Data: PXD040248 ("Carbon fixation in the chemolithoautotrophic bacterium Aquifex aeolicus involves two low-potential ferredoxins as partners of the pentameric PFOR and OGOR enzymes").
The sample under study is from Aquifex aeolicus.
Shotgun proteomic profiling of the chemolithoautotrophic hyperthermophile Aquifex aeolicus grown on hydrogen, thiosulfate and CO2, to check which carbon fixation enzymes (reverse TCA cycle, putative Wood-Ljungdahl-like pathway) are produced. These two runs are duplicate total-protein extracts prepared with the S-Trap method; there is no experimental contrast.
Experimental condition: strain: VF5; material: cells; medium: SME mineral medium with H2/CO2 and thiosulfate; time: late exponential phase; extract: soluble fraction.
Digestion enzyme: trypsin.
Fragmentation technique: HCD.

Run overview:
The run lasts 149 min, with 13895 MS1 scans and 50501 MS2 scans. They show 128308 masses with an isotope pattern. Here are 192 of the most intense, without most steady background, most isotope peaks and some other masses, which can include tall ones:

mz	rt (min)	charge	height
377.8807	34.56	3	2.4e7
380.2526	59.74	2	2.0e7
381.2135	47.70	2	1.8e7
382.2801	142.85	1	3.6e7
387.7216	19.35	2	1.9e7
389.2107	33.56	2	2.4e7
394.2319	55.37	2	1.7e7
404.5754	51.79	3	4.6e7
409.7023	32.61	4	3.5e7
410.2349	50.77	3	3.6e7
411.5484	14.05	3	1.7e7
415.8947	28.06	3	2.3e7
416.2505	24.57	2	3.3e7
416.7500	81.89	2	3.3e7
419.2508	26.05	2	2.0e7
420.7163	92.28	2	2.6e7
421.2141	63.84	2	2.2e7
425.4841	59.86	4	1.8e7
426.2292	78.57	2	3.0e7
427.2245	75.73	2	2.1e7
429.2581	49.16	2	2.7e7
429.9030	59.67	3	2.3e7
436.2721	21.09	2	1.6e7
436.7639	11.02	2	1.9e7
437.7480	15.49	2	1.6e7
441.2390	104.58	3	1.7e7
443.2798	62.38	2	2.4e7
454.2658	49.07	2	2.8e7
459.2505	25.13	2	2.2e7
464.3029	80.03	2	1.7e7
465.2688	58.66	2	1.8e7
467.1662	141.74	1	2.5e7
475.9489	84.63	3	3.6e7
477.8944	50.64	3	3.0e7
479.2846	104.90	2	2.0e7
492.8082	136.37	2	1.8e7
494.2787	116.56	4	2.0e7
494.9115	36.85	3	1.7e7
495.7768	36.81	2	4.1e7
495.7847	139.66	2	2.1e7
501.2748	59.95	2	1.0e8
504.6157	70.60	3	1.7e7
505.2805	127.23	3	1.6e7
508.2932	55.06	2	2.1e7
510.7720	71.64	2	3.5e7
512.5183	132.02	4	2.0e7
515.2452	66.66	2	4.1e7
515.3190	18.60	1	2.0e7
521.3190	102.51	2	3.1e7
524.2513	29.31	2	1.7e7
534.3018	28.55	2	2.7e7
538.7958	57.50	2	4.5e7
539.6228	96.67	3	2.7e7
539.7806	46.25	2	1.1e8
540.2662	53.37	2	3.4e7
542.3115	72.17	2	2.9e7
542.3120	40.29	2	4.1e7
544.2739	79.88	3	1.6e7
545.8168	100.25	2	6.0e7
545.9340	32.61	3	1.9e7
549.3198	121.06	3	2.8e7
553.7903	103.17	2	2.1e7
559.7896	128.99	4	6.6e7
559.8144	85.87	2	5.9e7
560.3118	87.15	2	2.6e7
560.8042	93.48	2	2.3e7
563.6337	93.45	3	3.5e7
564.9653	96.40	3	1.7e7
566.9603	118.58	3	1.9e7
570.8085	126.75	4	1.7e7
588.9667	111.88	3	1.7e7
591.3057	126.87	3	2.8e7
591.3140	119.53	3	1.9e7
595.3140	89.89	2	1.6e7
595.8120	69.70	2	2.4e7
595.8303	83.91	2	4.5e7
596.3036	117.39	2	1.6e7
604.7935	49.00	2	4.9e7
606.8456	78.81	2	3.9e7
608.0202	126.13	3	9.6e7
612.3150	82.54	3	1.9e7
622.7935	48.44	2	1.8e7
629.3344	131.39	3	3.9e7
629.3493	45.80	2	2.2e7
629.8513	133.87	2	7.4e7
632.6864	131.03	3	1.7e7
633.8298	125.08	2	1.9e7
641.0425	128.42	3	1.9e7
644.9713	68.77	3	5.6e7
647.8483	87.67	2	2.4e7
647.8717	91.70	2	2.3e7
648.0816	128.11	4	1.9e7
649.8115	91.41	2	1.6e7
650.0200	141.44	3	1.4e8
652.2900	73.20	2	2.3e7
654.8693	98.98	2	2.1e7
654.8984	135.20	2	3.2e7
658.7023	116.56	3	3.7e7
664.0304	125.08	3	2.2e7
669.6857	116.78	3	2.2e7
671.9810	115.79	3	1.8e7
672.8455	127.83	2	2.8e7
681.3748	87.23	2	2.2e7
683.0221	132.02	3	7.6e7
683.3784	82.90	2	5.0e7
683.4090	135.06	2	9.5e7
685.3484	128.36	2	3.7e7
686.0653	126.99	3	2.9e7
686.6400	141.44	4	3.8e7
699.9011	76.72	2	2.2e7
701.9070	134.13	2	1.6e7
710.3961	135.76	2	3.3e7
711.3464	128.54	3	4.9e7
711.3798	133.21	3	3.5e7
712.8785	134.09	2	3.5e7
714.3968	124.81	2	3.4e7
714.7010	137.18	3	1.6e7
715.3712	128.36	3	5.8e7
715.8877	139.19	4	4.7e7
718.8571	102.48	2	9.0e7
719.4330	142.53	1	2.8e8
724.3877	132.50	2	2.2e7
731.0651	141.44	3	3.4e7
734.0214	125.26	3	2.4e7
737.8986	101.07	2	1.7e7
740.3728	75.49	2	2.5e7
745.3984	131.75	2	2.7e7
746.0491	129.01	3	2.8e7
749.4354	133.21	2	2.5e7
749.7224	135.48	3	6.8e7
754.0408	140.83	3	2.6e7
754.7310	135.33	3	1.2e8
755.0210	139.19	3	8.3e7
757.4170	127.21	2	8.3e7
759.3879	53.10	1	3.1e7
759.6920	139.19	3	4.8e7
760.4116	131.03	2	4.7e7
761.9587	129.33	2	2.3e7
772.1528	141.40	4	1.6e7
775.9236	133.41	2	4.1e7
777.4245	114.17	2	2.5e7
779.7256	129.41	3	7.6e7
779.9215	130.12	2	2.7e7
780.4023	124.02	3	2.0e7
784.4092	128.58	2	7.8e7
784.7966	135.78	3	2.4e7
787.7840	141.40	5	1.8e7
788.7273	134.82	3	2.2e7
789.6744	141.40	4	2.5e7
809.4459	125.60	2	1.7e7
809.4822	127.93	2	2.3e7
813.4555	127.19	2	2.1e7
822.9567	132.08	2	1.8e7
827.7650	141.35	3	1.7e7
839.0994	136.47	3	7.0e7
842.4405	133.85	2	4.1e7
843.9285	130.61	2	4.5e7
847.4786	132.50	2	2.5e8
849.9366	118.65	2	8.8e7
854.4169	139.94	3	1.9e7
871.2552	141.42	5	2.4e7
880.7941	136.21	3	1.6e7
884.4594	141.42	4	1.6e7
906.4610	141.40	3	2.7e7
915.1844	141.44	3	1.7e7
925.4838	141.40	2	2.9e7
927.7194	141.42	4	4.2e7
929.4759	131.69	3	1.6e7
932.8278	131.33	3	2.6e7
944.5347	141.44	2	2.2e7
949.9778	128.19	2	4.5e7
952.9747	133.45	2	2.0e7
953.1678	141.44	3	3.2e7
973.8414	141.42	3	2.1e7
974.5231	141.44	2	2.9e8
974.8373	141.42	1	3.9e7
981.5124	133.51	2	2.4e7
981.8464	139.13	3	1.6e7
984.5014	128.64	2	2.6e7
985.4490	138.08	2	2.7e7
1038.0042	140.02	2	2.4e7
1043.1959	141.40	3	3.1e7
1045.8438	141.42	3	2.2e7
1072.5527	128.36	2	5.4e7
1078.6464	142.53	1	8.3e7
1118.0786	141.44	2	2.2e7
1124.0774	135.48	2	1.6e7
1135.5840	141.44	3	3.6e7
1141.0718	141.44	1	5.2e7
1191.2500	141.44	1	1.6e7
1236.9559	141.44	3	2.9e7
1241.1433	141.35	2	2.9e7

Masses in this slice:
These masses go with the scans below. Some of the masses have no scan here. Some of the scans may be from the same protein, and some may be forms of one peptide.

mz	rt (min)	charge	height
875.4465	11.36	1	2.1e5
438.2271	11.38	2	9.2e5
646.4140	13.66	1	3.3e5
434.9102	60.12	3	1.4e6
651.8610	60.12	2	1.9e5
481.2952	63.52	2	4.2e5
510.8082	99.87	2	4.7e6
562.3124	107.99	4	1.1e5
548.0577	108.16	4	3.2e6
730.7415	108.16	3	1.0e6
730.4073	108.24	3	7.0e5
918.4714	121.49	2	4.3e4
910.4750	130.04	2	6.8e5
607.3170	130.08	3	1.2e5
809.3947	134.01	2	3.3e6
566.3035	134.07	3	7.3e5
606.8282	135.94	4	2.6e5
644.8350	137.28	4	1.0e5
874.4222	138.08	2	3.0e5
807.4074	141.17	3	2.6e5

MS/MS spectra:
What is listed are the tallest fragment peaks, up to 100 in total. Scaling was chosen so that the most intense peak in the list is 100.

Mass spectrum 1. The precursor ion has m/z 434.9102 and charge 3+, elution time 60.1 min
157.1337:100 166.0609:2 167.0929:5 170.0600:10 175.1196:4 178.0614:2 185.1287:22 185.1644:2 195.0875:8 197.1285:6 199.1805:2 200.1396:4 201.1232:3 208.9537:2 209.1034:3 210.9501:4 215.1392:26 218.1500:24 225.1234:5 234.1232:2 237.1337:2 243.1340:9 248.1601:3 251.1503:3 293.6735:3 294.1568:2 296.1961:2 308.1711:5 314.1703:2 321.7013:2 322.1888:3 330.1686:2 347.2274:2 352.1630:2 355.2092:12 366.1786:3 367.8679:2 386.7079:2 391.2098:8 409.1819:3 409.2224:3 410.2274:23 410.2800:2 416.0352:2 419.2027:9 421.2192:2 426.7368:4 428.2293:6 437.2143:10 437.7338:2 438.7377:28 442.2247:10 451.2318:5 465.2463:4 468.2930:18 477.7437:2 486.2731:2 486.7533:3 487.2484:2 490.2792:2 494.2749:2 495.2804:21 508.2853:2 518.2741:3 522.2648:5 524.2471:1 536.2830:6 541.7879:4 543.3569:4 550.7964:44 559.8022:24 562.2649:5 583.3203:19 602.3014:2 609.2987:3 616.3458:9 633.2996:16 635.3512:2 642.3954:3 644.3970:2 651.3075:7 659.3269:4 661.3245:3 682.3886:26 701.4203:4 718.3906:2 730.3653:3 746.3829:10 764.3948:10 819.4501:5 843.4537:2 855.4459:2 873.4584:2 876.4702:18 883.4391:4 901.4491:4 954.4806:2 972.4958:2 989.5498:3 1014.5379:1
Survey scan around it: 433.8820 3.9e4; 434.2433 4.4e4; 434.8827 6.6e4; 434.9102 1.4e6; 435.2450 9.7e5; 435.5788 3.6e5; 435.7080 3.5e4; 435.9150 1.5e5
Peptide candidates:
#1 ALELGHVDIHAK [99%]
Source protein: DNA-directed RNA polymerase subunit beta' (rpoC, O67763)
What each peak is: 157.1337 a2, 550.7964 y10-H2O++, 438.7377 y8++, 215.1392 LE-CO internal, 682.3886 y6, 559.8022 y10++, 218.1500 y2, 410.2274 y7++, 185.1287 b2, 495.2804 y9++, 583.3203 y5, 468.2930 y4, 876.4702 y8, 355.2092 y3, 437.2143 ELGH internal, 243.1340 LE internal, 616.3458 y11++, 195.0875 GH internal, 819.4501 y7, 308.1711 LGH internal, 167.0929 GH-CO internal, 225.1234 LE-H2O internal, 465.2463 HVDI internal, 200.1396 y2-H2O, 251.1503 IH internal, 209.1034 HA internal, 322.1888 IHA internal, 201.1232 y2-NH3, 989.5498 y9, 409.1819 GHVD internal, 366.1786 DIH internal, 294.1568 GHV internal, 486.2731 y9-H2O++, 352.1630 HVD internal, 314.1703 b3, 237.1337 HV internal

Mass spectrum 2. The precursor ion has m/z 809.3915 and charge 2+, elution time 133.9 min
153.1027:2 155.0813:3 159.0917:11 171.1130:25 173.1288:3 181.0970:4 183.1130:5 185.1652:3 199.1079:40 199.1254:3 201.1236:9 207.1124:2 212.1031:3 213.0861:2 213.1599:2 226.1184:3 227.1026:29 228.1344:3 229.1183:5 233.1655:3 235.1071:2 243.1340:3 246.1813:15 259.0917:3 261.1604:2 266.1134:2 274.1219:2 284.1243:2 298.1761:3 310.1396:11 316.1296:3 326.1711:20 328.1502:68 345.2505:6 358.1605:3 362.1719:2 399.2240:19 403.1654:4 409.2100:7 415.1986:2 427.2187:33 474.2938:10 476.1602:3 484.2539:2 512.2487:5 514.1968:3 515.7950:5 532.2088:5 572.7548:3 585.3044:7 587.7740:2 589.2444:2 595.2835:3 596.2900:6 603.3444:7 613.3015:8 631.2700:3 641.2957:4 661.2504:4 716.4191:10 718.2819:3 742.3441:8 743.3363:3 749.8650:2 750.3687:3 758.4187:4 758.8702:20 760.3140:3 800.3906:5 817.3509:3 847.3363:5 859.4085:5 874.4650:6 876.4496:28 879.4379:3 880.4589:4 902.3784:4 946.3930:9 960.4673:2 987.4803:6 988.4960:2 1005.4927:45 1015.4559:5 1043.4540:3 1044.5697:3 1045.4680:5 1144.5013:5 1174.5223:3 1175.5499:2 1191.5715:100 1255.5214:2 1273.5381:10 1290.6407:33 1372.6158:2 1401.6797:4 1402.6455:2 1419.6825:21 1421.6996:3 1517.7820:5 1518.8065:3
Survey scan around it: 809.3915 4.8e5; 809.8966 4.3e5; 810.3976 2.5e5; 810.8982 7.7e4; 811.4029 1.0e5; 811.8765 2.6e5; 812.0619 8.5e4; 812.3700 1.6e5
Peptide candidates:
#1 TPEVWEC(+57.02)LEEVVK [99%]
Source protein: DNA-directed RNA polymerase subunit beta' (rpoC, O67763)
What each peak is: 1191.5715 y9, 328.1502 b3, 1005.4927 y8, 199.1079 b2, 1290.6407 y10, 427.2187 b4, 227.1026 PE internal, 876.4496 y7, 171.1130 a2, 1419.6825 y11, 758.8702 y12++, 326.1711 PEV internal, 399.2240 a4, 246.1813 y2, 159.0917 immonium W, 310.1396 b3-H2O, 1273.5381 b10, 474.2938 y4, 716.4191 y6, 201.1236 EV-CO internal, 613.3015 b5, 742.3441 b6, 585.3044 a5, 409.2100 b4-H2O, 345.2505 y3, 596.2900 y9++, 987.4803 y8-H2O, 1144.5013 b9, 1015.4559 b8, 512.2487 PEVW internal, 532.2088 EC(+57.02)LE internal, 229.1183 EV internal, 800.3906 p-H2O++, 1401.6797 y11-H2O, 403.1654 EC(+57.02)L internal, 181.0970 b2-H2O, 641.2957 PEVWE internal, 902.3784 b7, 595.2835 b5-H2O, 259.0917 EE internal, 358.1605 EEV internal, 316.1296 WE internal, 243.1340 LE internal, 476.1602 WEC(+57.02) internal, 750.3687 y12-H2O++ M+1, 415.1986 EVW internal, 1372.6158 b11, 589.2444 WEC(+57.02)L internal, 587.7740 y9-NH3++, 274.1219 C(+57.02)L internal, 749.8650 y12-H2O++, 1255.5214 b10-H2O, 1402.6455 y11-NH3

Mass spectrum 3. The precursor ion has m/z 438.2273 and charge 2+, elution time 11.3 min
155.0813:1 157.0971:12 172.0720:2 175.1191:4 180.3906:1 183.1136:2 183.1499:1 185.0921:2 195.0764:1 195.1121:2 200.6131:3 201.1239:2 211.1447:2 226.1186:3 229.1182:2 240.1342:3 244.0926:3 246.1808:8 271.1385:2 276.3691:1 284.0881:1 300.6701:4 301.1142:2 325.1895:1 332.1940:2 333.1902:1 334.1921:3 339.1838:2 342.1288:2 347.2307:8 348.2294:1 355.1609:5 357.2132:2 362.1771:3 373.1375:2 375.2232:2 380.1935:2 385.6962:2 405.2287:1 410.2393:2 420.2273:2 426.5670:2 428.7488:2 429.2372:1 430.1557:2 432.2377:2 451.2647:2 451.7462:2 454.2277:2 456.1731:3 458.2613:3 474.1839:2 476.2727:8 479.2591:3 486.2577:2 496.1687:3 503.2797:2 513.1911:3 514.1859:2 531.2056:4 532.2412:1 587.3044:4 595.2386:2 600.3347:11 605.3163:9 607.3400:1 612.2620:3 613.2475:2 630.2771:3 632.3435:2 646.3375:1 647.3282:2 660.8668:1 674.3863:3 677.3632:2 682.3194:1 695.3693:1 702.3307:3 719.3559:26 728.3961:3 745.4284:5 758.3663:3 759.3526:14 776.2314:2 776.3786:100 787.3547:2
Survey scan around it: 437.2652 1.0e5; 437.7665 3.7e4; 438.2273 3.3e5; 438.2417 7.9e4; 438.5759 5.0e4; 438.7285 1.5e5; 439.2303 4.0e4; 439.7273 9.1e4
Peptide candidates:
#1 VGNEETVK [99%]
Source protein: DNA-directed RNA polymerase subunit beta' (rpoC, O67763)
What each peak is: 776.3786 y7, 719.3559 y6, 759.3526 y7-NH3, 157.0971 b2, 605.3163 y5, 476.2727 y4, 347.2307 y3, 246.1808 y2, 587.3044 y5-H2O, 758.3663 y7-H2O, 458.2613 y4-H2O, 612.2620 b6-H2O, 630.2771 b6, 702.3307 y6-NH3, 244.0926 NE internal, 373.1375 NEE internal, 172.0720 GN internal, 430.1557 GNEE internal, 301.1142 GNE internal, 271.1385 b3, 183.1136 TV-H2O internal, 474.1839 NEET internal, 201.1239 TV internal, 613.2475 b6-NH3

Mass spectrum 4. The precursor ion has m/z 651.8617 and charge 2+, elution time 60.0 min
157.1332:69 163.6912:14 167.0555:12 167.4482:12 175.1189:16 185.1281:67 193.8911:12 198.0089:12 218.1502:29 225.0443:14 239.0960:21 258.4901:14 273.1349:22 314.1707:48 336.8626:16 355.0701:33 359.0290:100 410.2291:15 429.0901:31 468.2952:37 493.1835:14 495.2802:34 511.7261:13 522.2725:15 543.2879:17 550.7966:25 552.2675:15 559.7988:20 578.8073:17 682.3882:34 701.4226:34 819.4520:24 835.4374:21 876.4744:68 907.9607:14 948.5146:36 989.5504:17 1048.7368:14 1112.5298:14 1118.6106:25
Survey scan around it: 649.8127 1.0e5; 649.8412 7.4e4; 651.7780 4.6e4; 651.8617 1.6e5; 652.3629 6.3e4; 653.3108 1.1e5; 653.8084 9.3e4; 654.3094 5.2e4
The same neutral mass as scan 1, in a different charge state and at about the same time. Recurring here: that scan's y4, y6, y7, y7++, y8, y9, y9++ and y10++.
Peptide candidates:
#1 ALELGHVDIHAK [99%]
Source protein: DNA-directed RNA polymerase subunit beta' (rpoC, O67763)
What each peak is: 157.1332 a2, 876.4744 y8, 185.1281 b2, 314.1707 b3, 468.2952 y4, 948.5146 b9, 495.2802 y9++, 682.3882 y6, 218.1502 y2, 550.7966 y10-H2O++, 1118.6106 y10, 819.4520 y7, 835.4374 b8, 559.7988 y10++, 578.8073 b11++, 989.5504 y9, 543.2879 b10++, 410.2291 y7++

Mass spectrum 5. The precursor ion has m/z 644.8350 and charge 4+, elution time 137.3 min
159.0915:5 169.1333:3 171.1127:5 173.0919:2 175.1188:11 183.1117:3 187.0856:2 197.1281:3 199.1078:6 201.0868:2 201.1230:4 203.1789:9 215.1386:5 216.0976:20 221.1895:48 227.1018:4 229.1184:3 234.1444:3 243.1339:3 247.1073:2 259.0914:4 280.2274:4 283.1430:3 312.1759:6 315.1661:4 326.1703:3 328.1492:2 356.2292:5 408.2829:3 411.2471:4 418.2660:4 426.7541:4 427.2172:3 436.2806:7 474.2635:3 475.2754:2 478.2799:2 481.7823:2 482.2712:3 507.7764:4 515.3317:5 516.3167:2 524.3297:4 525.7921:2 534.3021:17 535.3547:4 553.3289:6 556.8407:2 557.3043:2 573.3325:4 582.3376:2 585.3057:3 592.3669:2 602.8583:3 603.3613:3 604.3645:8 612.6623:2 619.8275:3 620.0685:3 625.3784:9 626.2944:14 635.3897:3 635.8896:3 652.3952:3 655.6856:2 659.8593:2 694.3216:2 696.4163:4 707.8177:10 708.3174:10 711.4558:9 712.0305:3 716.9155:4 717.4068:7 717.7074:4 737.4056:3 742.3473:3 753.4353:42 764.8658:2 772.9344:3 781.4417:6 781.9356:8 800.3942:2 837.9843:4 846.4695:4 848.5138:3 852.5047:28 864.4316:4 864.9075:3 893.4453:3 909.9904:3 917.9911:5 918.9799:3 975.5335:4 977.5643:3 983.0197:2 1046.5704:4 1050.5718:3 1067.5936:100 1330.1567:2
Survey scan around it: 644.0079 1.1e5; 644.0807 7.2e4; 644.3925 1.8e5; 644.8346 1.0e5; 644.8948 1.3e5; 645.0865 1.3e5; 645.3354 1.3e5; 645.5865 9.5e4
Compared with scan 2, this peptide measures about 958.54 Da heavier. The peaks in common include scan 2's b2, b3, b4 and b6.
Peptide candidates:
#1 TPEVWEC(+57.02)LEEVVKEHPVLLNR [99%]
Source protein: DNA-directed RNA polymerase subunit beta' (rpoC, O67763)
What each peak is: 175.1188 y1, 711.4558 y6, 199.1078 b2, 781.4417 y13++, 553.3289 y9++, 917.9911 y15++, 171.1127 a2, 159.0915 immonium W, 515.3317 y4, 356.2292 y6++, 837.9843 y14++, 716.9155 y12++, 427.2172 b4, 742.3473 b6, 848.5138 y7, 652.3952 y11++, 864.9075 b14++, 603.3613 y10++ M+1, 977.5643 y8, 772.9344 y13-NH3++, 602.8583 y10++, 800.3942 b13++, 328.1492 b3, 478.2799 y12+++

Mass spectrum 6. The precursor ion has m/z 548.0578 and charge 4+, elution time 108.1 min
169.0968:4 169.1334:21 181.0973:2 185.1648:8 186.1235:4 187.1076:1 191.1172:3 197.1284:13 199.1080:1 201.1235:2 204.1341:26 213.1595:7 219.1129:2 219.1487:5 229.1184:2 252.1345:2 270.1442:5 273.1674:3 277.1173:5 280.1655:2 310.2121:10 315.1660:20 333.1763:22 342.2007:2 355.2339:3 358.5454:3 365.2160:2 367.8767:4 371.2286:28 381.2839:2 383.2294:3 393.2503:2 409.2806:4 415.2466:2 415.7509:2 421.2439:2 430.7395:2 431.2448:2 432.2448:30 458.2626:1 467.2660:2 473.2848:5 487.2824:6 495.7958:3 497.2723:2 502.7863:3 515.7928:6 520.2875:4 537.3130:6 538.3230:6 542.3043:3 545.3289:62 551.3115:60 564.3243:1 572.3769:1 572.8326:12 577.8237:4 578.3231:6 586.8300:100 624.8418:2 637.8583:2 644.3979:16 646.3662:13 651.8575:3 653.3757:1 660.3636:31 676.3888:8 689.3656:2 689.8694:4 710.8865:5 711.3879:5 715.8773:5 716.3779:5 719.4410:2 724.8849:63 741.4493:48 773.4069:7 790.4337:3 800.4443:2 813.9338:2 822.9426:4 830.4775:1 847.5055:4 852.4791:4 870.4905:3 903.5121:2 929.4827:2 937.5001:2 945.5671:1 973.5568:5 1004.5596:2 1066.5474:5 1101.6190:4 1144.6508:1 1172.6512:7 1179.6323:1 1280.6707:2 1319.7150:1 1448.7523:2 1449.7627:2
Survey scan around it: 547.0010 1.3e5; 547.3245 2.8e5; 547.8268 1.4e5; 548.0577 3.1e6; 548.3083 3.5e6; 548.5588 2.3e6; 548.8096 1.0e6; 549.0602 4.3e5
Peptide candidates:
#1 APTLHRPSIQAFEPVLVEGK [99%]
Source protein: DNA-directed RNA polymerase subunit beta' (rpoC, O67763)
What each peak is: 586.8300 b11++, 724.8849 b13++, 545.3289 y5, 551.3115 b10++, 741.4493 y7, 660.3636 b12++, 432.2448 y4, 371.2286 y7++, 204.1341 y2, 333.1763 y3, 169.1334 PV-CO internal, 315.1660 y3-H2O, 644.3979 y6, 197.1284 PV internal, 310.2121 PVL internal, 185.1648 VL-CO internal, 676.3888 b6, 773.4069 b14++, 213.1595 VL internal, 1172.6512 b11, 487.2824 b9++, 538.3230 PVLVE internal, 578.3231 b11-H2O++ M+1, 277.1173 FE internal, 270.1442 b3, 973.5568 b9, 716.3779 b13-NH3++, 715.8773 b13-H2O++, 409.2806 PVLV internal, 577.8237 b11-H2O++, 186.1235 y2-H2O, 367.8767 b10+++, 822.9426 b15++, 169.0968 b2, 852.4791 y8-H2O, 520.2875 b5, 1101.6190 b10, 542.3043 b10-H2O++, 870.4905 y8, 383.2294 b4, 273.1674 y5++, 191.1172 AF-CO internal, 355.2339 a4, 342.2007 LVE internal, 365.2160 b4-H2O, 813.9338 b15-H2O++, 181.0973 PT-H2O internal, 219.1129 AF internal, 252.1345 b3-H2O, 201.1235 SI internal, 1449.7627 b13 M+1, 430.7395 b8++, 497.2723 PSIQA internal, 229.1184 VE internal, 1448.7523 b13, 1144.6508 a11, 187.1076 y2-NH3, 945.5671 a9, 1319.7150 b12, 199.1080 PT internal

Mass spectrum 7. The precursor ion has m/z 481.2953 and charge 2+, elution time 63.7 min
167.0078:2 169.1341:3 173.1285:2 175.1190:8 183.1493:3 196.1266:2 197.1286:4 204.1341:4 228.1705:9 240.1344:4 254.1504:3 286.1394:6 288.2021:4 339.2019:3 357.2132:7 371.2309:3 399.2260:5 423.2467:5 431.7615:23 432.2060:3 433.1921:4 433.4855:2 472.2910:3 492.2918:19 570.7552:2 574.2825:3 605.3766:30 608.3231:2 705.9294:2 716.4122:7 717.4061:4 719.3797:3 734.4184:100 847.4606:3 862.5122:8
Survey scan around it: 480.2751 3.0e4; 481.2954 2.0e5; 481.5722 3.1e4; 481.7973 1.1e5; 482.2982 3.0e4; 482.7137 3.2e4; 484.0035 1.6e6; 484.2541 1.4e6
Peptide candidates:
#1 VKELGFLR [99%]
Source protein: DNA-directed RNA polymerase subunit beta' (rpoC, O67763)
What each peak is: 734.4184 y6, 605.3766 y5, 431.7615 y7++, 492.2918 y4, 228.1705 b2, 862.5122 y7, 175.1190 y1, 716.4122 y6-H2O, 357.2132 b3, 423.2467 y7-NH3++, 288.2021 y2, 371.2309 KEL internal, 339.2019 b3-H2O, 472.2910 p-H2O++

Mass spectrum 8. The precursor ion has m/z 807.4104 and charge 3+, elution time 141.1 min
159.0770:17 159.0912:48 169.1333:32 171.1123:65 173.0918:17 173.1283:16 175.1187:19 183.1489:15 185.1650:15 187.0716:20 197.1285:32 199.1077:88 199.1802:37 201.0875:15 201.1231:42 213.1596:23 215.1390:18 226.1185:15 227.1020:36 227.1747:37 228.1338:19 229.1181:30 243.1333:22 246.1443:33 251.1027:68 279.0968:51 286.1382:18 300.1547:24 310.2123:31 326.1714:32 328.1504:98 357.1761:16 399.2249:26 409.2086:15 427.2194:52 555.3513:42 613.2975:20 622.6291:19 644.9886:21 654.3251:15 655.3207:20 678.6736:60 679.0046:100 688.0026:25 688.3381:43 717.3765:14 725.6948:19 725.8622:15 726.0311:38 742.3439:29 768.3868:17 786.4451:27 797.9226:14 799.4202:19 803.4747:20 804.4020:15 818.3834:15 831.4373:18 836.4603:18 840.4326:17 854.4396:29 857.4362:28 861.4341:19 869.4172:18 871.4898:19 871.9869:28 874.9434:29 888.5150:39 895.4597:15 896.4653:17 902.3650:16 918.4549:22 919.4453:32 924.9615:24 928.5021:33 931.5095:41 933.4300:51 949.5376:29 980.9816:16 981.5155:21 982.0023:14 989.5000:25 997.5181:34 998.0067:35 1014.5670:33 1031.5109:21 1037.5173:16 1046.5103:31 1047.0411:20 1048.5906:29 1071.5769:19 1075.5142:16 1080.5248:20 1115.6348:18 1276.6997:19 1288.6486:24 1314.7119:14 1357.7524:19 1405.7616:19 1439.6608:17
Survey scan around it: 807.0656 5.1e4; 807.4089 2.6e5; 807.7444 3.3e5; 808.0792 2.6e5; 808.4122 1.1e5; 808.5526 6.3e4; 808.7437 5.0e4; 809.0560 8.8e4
Against scan 5, this peptide measures about 156.10 Da lighter. Recurring here: scan 5's b2, b3, b4 and b6. Moved by the same mass: scan 5's y6 to 555.3513 (y5 here).
Peptide candidates:
#1 TPEVWEC(+57.02)LEEVVKEHPVLLN [99%]
Source protein: DNA-directed RNA polymerase subunit beta' (rpoC, O67763)
What each peak is: 328.1504 b3, 199.1077 b2, 171.1123 a2, 427.2194 b4, 933.4300 b15++, 159.0912 immonium W, 555.3513 y5, 997.5181 y16++, 246.1443 y2, 326.1714 PEV internal, 310.2123 PVL internal, 229.1181 y2-NH3, 949.5376 y8, 742.3439 b6, 399.2249 a4, 300.1547 a3, 1031.5109 b17++, 613.2975 b5, 1047.0411 y17++, 228.1338 y2-H2O, 1405.7616 y12, 831.4373 y14-NH3++, 902.3650 b7, 895.4597 y15-H2O++, 409.2086 b4-H2O

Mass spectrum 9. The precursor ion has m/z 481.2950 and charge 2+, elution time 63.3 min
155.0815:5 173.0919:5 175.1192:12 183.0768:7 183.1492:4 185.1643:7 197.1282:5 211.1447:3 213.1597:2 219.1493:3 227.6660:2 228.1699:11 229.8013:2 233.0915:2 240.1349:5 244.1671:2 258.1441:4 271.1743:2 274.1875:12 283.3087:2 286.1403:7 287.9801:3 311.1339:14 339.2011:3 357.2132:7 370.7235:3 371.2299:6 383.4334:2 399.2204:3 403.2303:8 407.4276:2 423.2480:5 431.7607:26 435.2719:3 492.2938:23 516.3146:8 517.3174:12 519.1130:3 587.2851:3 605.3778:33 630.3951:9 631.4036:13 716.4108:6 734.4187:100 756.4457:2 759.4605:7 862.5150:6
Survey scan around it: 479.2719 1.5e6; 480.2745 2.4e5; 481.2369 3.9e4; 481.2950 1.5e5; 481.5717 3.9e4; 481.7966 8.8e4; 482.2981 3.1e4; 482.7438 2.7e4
Same precursor as scan 7 and at about the same time. Recurring here: that scan's b2, b3, y1, y4, y5, y6, y7 and y7++.
Peptide candidates:
#1 VKELGFLR [99%]
Source protein: DNA-directed RNA polymerase subunit beta' (rpoC, O67763)
What each peak is: 734.4187 y6, 605.3778 y5, 431.7607 y7++, 492.2938 y4, 175.1192 y1, 228.1699 b2, 357.2132 b3, 371.2299 KEL internal, 862.5150 y7, 716.4108 y6-H2O, 423.2480 y7-NH3++, 240.1349 KE-H2O internal, 258.1441 KE internal, 435.2719 y3, 211.1447 b2-NH3, 339.2011 b3-H2O, 271.1743 y2-NH3

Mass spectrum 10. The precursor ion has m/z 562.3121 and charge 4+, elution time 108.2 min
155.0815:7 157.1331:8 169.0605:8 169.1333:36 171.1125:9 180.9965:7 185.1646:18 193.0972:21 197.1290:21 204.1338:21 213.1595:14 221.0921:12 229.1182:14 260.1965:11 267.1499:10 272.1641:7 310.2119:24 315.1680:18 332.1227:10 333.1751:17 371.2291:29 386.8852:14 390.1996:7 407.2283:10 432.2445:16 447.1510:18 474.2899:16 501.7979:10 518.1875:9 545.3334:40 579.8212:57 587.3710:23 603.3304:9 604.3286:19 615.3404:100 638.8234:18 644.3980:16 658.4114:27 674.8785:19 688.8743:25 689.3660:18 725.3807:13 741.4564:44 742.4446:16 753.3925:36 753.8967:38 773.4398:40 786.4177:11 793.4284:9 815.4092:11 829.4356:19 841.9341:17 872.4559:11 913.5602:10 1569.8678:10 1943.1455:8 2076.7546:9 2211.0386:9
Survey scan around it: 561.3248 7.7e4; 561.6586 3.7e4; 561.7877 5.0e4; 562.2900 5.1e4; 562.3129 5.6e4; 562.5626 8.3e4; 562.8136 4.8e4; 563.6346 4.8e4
Peptide candidates:
#1 (+57.02)-APTLHRPSIQAFEPVLVEGK [25%]
#2 APTLH(+57.02)RPSIQAFEPVLVEGK [10%]
Localization is not certain.
Source protein: DNA-directed RNA polymerase subunit beta' (rpoC, O67763), if the peptide is right
What each peak is, taking the likeliest candidate: 615.3404 b11++, 579.8212 b10++, 741.4564 y7, 545.3334 y5, 753.8967 b13++ M+1, 753.3925 b13++, 169.1333 PV-CO internal, 371.2291 y7++, 688.8743 b12++, 310.2119 PVL internal, 204.1338 y2, 197.1290 PV internal, 185.1646 VL-CO internal, 315.1680 y3-H2O, 333.1751 y3, 644.3980 y6, 432.2445 y4, 213.1595 VL internal, 386.8852 b10+++, 229.1182 VE internal

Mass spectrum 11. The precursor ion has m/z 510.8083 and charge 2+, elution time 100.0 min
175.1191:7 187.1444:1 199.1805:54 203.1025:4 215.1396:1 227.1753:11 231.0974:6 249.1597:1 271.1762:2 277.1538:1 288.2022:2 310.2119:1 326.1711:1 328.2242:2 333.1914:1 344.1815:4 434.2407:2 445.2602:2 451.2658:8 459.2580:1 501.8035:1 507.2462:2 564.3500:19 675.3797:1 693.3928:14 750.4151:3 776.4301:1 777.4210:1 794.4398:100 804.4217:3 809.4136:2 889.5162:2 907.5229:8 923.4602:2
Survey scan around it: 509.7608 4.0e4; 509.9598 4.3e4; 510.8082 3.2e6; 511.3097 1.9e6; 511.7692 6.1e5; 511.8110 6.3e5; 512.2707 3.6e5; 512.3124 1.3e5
Peptide candidates:
#1 LITELYIR [99%]
Source protein: DNA-directed RNA polymerase subunit beta' (rpoC, O67763)
What each peak is: 794.4398 y6, 199.1805 a2, 564.3500 y4, 693.3928 y5, 227.1753 b2, 907.5229 y7, 451.2658 y3, 175.1191 y1, 231.0974 TE internal, 344.1815 ITE internal, 203.1025 TE-CO internal, 271.1762 y2-NH3, 445.2602 y7-H2O++, 507.2462 TELY internal, 288.2022 y2, 889.5162 y7-H2O, 434.2407 y3-NH3, 328.2242 b3, 675.3797 y5-H2O, 215.1396 IT internal, 501.8035 p-H2O++, 277.1538 LY internal, 777.4210 y6-NH3, 776.4301 y6-H2O, 310.2119 b3-H2O, 326.1711 ITE-H2O internal, 249.1597 LY-CO internal, 187.1444 IT-CO internal

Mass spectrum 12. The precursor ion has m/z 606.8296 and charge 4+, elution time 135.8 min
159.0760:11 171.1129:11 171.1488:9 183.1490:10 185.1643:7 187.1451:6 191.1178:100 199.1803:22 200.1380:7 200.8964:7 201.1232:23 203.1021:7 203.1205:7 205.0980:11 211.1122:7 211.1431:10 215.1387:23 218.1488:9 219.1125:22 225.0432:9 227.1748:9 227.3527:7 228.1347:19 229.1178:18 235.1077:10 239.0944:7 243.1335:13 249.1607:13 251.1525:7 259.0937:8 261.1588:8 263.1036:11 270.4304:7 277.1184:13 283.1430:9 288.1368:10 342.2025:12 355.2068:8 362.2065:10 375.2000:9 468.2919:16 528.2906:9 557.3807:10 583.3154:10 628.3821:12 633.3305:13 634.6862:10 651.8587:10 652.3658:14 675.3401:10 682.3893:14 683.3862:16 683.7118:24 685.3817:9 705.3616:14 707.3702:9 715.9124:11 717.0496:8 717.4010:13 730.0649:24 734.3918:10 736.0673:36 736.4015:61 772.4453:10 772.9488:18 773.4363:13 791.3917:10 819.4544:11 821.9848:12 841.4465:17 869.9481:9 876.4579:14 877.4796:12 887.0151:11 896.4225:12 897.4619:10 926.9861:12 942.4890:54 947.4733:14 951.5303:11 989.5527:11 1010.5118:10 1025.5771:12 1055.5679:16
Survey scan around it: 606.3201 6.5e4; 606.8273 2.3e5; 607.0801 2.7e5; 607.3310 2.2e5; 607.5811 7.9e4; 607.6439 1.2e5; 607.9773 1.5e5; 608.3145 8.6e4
Compared with scan 4, this peptide measures about 1121.58 Da heavier. The peaks in common include that scan's y2, y4, y6, y7, y8 and y9.
Peptide candidates:
#1 AFGTFEEVLKALELGHVDIHAK [99%]
Source protein: DNA-directed RNA polymerase subunit beta' (rpoC, O67763)
What each peak is: 191.1178 a2, 736.4015 b20+++, 736.0673 y20+++, 201.1232 y2-NH3, 219.1125 b2, 228.1347 y6+++, 772.9488 y14++ M+1, 468.2919 y4, 683.3862 y18+++, 876.4579 y8, 682.3893 y6, 652.3658 y12++ M+1, 342.2025 EVL internal, 821.9848 y15++, 989.5527 y9, 819.4544 y7, 715.9124 y13++, 651.8587 y12++, 583.3154 y5, 772.4453 y14++, 218.1488 y2, 717.0496 y19+++, 355.2068 y3, 200.1380 y2-H2O

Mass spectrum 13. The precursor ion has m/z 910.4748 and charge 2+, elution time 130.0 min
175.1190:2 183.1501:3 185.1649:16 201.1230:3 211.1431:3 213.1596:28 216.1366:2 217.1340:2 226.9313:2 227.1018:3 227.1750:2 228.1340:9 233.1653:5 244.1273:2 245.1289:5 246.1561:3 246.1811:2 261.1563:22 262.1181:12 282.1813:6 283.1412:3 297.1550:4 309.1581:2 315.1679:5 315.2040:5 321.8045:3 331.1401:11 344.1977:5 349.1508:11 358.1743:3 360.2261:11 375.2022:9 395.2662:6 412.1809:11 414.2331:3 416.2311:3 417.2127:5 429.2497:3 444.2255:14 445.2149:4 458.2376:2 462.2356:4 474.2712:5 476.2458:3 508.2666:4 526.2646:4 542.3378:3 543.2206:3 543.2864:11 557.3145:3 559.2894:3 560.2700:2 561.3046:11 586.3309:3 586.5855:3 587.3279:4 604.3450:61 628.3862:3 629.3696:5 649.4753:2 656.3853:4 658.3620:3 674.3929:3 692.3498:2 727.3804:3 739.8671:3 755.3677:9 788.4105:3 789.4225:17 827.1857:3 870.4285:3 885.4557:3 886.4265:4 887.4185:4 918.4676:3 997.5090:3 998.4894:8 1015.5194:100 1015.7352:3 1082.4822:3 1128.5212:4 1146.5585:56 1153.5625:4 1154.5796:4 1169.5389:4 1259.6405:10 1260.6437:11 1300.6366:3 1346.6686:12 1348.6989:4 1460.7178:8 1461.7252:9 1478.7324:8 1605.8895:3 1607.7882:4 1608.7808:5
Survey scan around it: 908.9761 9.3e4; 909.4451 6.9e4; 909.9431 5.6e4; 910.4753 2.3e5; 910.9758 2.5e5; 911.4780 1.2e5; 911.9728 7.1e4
Peptide candidates:
#1 VLFNSIMPEGQPFVNK [99%]
Source protein: DNA-directed RNA polymerase subunit beta' (rpoC, O67763)
What each peak is: 1015.5194 y9, 604.3450 y5, 1146.5585 y10, 213.1596 b2, 261.1563 y2, 789.4225 y7, 185.1649 a2, 1346.6686 y12, 262.1181 FN internal, 412.1809 PEGQ internal, 561.3046 b5, 1260.6437 y11 M+1, 360.2261 b3, 331.1401 FNS-H2O internal, 349.1508 FNS internal, 543.2864 b5-H2O, 1259.6405 y11, 375.2022 LFN internal, 1461.7252 b13 M+1, 1460.7178 b13, 998.4894 y9-NH3, 344.1977 PFV internal, 245.1289 PF internal, 474.2712 b4, 1608.7808 y14 M+1, 315.1679 NSI internal, 462.2356 LFNS internal, 656.3853 b6-H2O, 508.2666 y9++, 587.3279 y5-NH3, 297.1550 NSI-H2O internal, 1607.7882 y14, 997.5090 y9-H2O, 788.4105 b7-NH3, 674.3929 b6, 918.4676 y8, 227.1018 PE internal, 885.4557 b8-NH3, 283.1412 GQP internal, 201.1230 SI internal, 458.2376 PFVN internal, 244.1273 y2-NH3, 217.1340 PF-CO internal

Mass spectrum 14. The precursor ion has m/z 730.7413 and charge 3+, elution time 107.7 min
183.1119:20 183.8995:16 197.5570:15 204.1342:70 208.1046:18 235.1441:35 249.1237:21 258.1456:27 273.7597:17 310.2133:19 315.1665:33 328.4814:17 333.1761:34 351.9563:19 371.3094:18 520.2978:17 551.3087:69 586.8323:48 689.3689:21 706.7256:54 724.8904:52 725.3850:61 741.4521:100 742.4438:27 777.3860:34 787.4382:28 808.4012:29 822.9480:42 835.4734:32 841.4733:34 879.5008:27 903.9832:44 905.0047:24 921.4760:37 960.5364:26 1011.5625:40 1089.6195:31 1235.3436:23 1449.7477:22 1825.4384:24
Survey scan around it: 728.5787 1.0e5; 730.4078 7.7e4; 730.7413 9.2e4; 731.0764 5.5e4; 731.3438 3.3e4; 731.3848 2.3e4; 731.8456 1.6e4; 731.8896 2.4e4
Peptide candidates:
#1 APTLHRPSIQAFEPVLVEGK isolated at M+1 [99%]
Source protein: DNA-directed RNA polymerase subunit beta' (rpoC, O67763)
What each peak is: 741.4521 y7, 204.1342 y2, 551.3087 b10++, 706.7256 y19+++, 724.8904 b13++, 586.8323 b11++, 903.9832 y16++, 822.9480 b15++, 333.1761 y3, 315.1665 y3-H2O, 835.4734 y15++, 879.5008 b16++, 960.5364 y17++, 310.2133 PVL internal, 520.2978 b5

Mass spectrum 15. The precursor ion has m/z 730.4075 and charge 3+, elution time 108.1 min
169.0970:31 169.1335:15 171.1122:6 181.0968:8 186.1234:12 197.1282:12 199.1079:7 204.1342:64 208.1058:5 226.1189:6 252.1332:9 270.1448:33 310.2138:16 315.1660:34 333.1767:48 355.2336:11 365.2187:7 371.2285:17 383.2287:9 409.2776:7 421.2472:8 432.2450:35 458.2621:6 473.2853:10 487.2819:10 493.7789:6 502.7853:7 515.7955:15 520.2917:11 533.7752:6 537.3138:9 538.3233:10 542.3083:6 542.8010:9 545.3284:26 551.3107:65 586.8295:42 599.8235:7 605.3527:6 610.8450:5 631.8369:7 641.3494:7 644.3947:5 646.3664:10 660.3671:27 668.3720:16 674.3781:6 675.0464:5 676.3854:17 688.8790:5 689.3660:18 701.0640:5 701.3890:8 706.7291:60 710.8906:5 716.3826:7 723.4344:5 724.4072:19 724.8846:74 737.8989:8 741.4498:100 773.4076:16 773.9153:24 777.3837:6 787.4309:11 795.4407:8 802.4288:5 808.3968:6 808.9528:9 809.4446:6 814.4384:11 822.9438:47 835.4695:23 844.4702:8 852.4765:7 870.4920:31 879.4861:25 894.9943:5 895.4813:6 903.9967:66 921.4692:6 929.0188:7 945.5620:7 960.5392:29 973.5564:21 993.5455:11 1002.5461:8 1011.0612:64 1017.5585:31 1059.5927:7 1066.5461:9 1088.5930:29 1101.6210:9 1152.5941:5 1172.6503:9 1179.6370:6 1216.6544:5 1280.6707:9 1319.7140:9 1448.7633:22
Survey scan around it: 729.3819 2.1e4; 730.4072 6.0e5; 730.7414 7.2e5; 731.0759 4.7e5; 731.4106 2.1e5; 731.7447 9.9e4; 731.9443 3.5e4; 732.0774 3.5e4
Same neutral mass as scan 6, in a different charge state and at about the same time. The peaks in common include scan 6's y2, y3, y4, y5, y6, y7, y7++ and y8.
Peptide candidates:
#1 APTLHRPSIQAFEPVLVEGK [99%]
Source protein: DNA-directed RNA polymerase subunit beta' (rpoC, O67763)
What each peak is: 741.4498 y7, 724.8846 b13++, 903.9967 y16++, 551.3107 b10++, 204.1342 y2, 1011.0612 y18++, 706.7291 y19+++, 333.1767 y3, 822.9438 b15++, 586.8295 b11++, 432.2450 y4, 315.1660 y3-H2O, 270.1448 b3, 1017.5585 y9, 870.4920 y8, 169.0970 b2, 1088.5930 y10, 960.5392 y17++, 660.3671 b12++, 545.3284 y5, 879.4861 b16++, 773.9153 b14++ M+1, 835.4695 y15++, 1448.7633 b13, 973.5564 b9, 724.4072 p-H2O+++, 371.2285 y7++, 676.3854 b6, 310.2138 PVL internal, 773.4076 b14++, 169.1335 PV-CO internal, 197.1282 PV internal, 186.1234 y2-H2O, 814.4384 b15-NH3++, 993.5455 b18++, 355.2336 a4, 520.2917 b5, 487.2819 b9++, 538.3233 PVLVE internal, 252.1332 b3-H2O, 1172.6503 b11, 542.8010 b10-NH3++, 1101.6210 b10, 1319.7140 b12, 383.2287 b4, 181.0968 PT-H2O internal, 1002.5461 y18-NH3++, 599.8235 y11-H2O++, 1059.5927 y19++, 929.0188 b17++, 852.4765 y8-H2O, 409.2776 PVLV internal, 365.2187 b4-H2O, 199.1079 PT internal, 945.5620 a9, 605.3527 PTLHR internal, 674.3781 y18+++, 171.1122 PT-CO internal, 542.3083 b10-H2O++, 895.4813 y16-NH3++, 1216.6544 y11, 894.9943 y16-H2O++, 644.3947 y6, 723.4344 y7-H2O

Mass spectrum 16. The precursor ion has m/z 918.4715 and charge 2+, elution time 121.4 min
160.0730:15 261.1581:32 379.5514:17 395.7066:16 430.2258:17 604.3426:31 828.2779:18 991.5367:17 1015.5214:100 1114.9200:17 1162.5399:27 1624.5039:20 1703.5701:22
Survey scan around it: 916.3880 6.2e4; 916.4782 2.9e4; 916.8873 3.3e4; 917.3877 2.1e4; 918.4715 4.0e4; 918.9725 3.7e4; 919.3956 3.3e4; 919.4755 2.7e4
Relative to scan 13, this peptide measures about 15.99 Da heavier. The peaks in common include scan 13's y2, y5 and y9. Moved by the same mass: scan 13's y10 to 1162.5399.
Peptide candidates:
#1 VLFNSIM(+15.99)PEGQPFVNK [90%]
Source protein: DNA-directed RNA polymerase subunit beta' (rpoC, O67763)
What each peak is: 1015.5214 y9, 261.1581 y2, 604.3426 y5, 1162.5399 y10

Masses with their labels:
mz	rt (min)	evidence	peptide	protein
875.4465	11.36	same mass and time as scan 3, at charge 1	VGNEETVK	rpoC
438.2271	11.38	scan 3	VGNEETVK	rpoC
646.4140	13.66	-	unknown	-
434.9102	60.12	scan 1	ALELGHVDIHAK	rpoC
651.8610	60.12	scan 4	ALELGHVDIHAK	rpoC
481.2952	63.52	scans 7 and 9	VKELGFLR	rpoC
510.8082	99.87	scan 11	LITELYIR	rpoC
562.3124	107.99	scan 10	(+57.02)-APTLHRPSIQAFEPVLVEGK (only a guess)	rpoC, if the peptide is right
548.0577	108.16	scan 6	APTLHRPSIQAFEPVLVEGK	rpoC
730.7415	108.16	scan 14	APTLHRPSIQAFEPVLVEGK isolated at M+1	rpoC
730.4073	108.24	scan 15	APTLHRPSIQAFEPVLVEGK	rpoC
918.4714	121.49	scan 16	VLFNSIM(+15.99)PEGQPFVNK	rpoC
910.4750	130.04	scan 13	VLFNSIMPEGQPFVNK	rpoC
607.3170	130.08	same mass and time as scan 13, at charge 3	VLFNSIMPEGQPFVNK	rpoC
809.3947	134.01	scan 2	TPEVWEC(+57.02)LEEVVK	rpoC
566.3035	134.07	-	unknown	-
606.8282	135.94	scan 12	AFGTFEEVLKALELGHVDIHAK	rpoC
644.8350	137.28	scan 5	TPEVWEC(+57.02)LEEVVKEHPVLLNR	rpoC
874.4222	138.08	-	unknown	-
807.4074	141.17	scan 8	TPEVWEC(+57.02)LEEVVKEHPVLLN	rpoC

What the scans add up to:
- Scans 1, 2, 3, 4, 5, 6, 7, 8, 9, 11, 12, 13, 14, 15 and 16: 10 peptides of DNA-directed RNA polymerase subunit beta' (rpoC, O67763). These scans cover residues 535-575, 657-678, 695-710, 720-735 and 740-747 of its 1574 residues. Scan 10 may belong here too.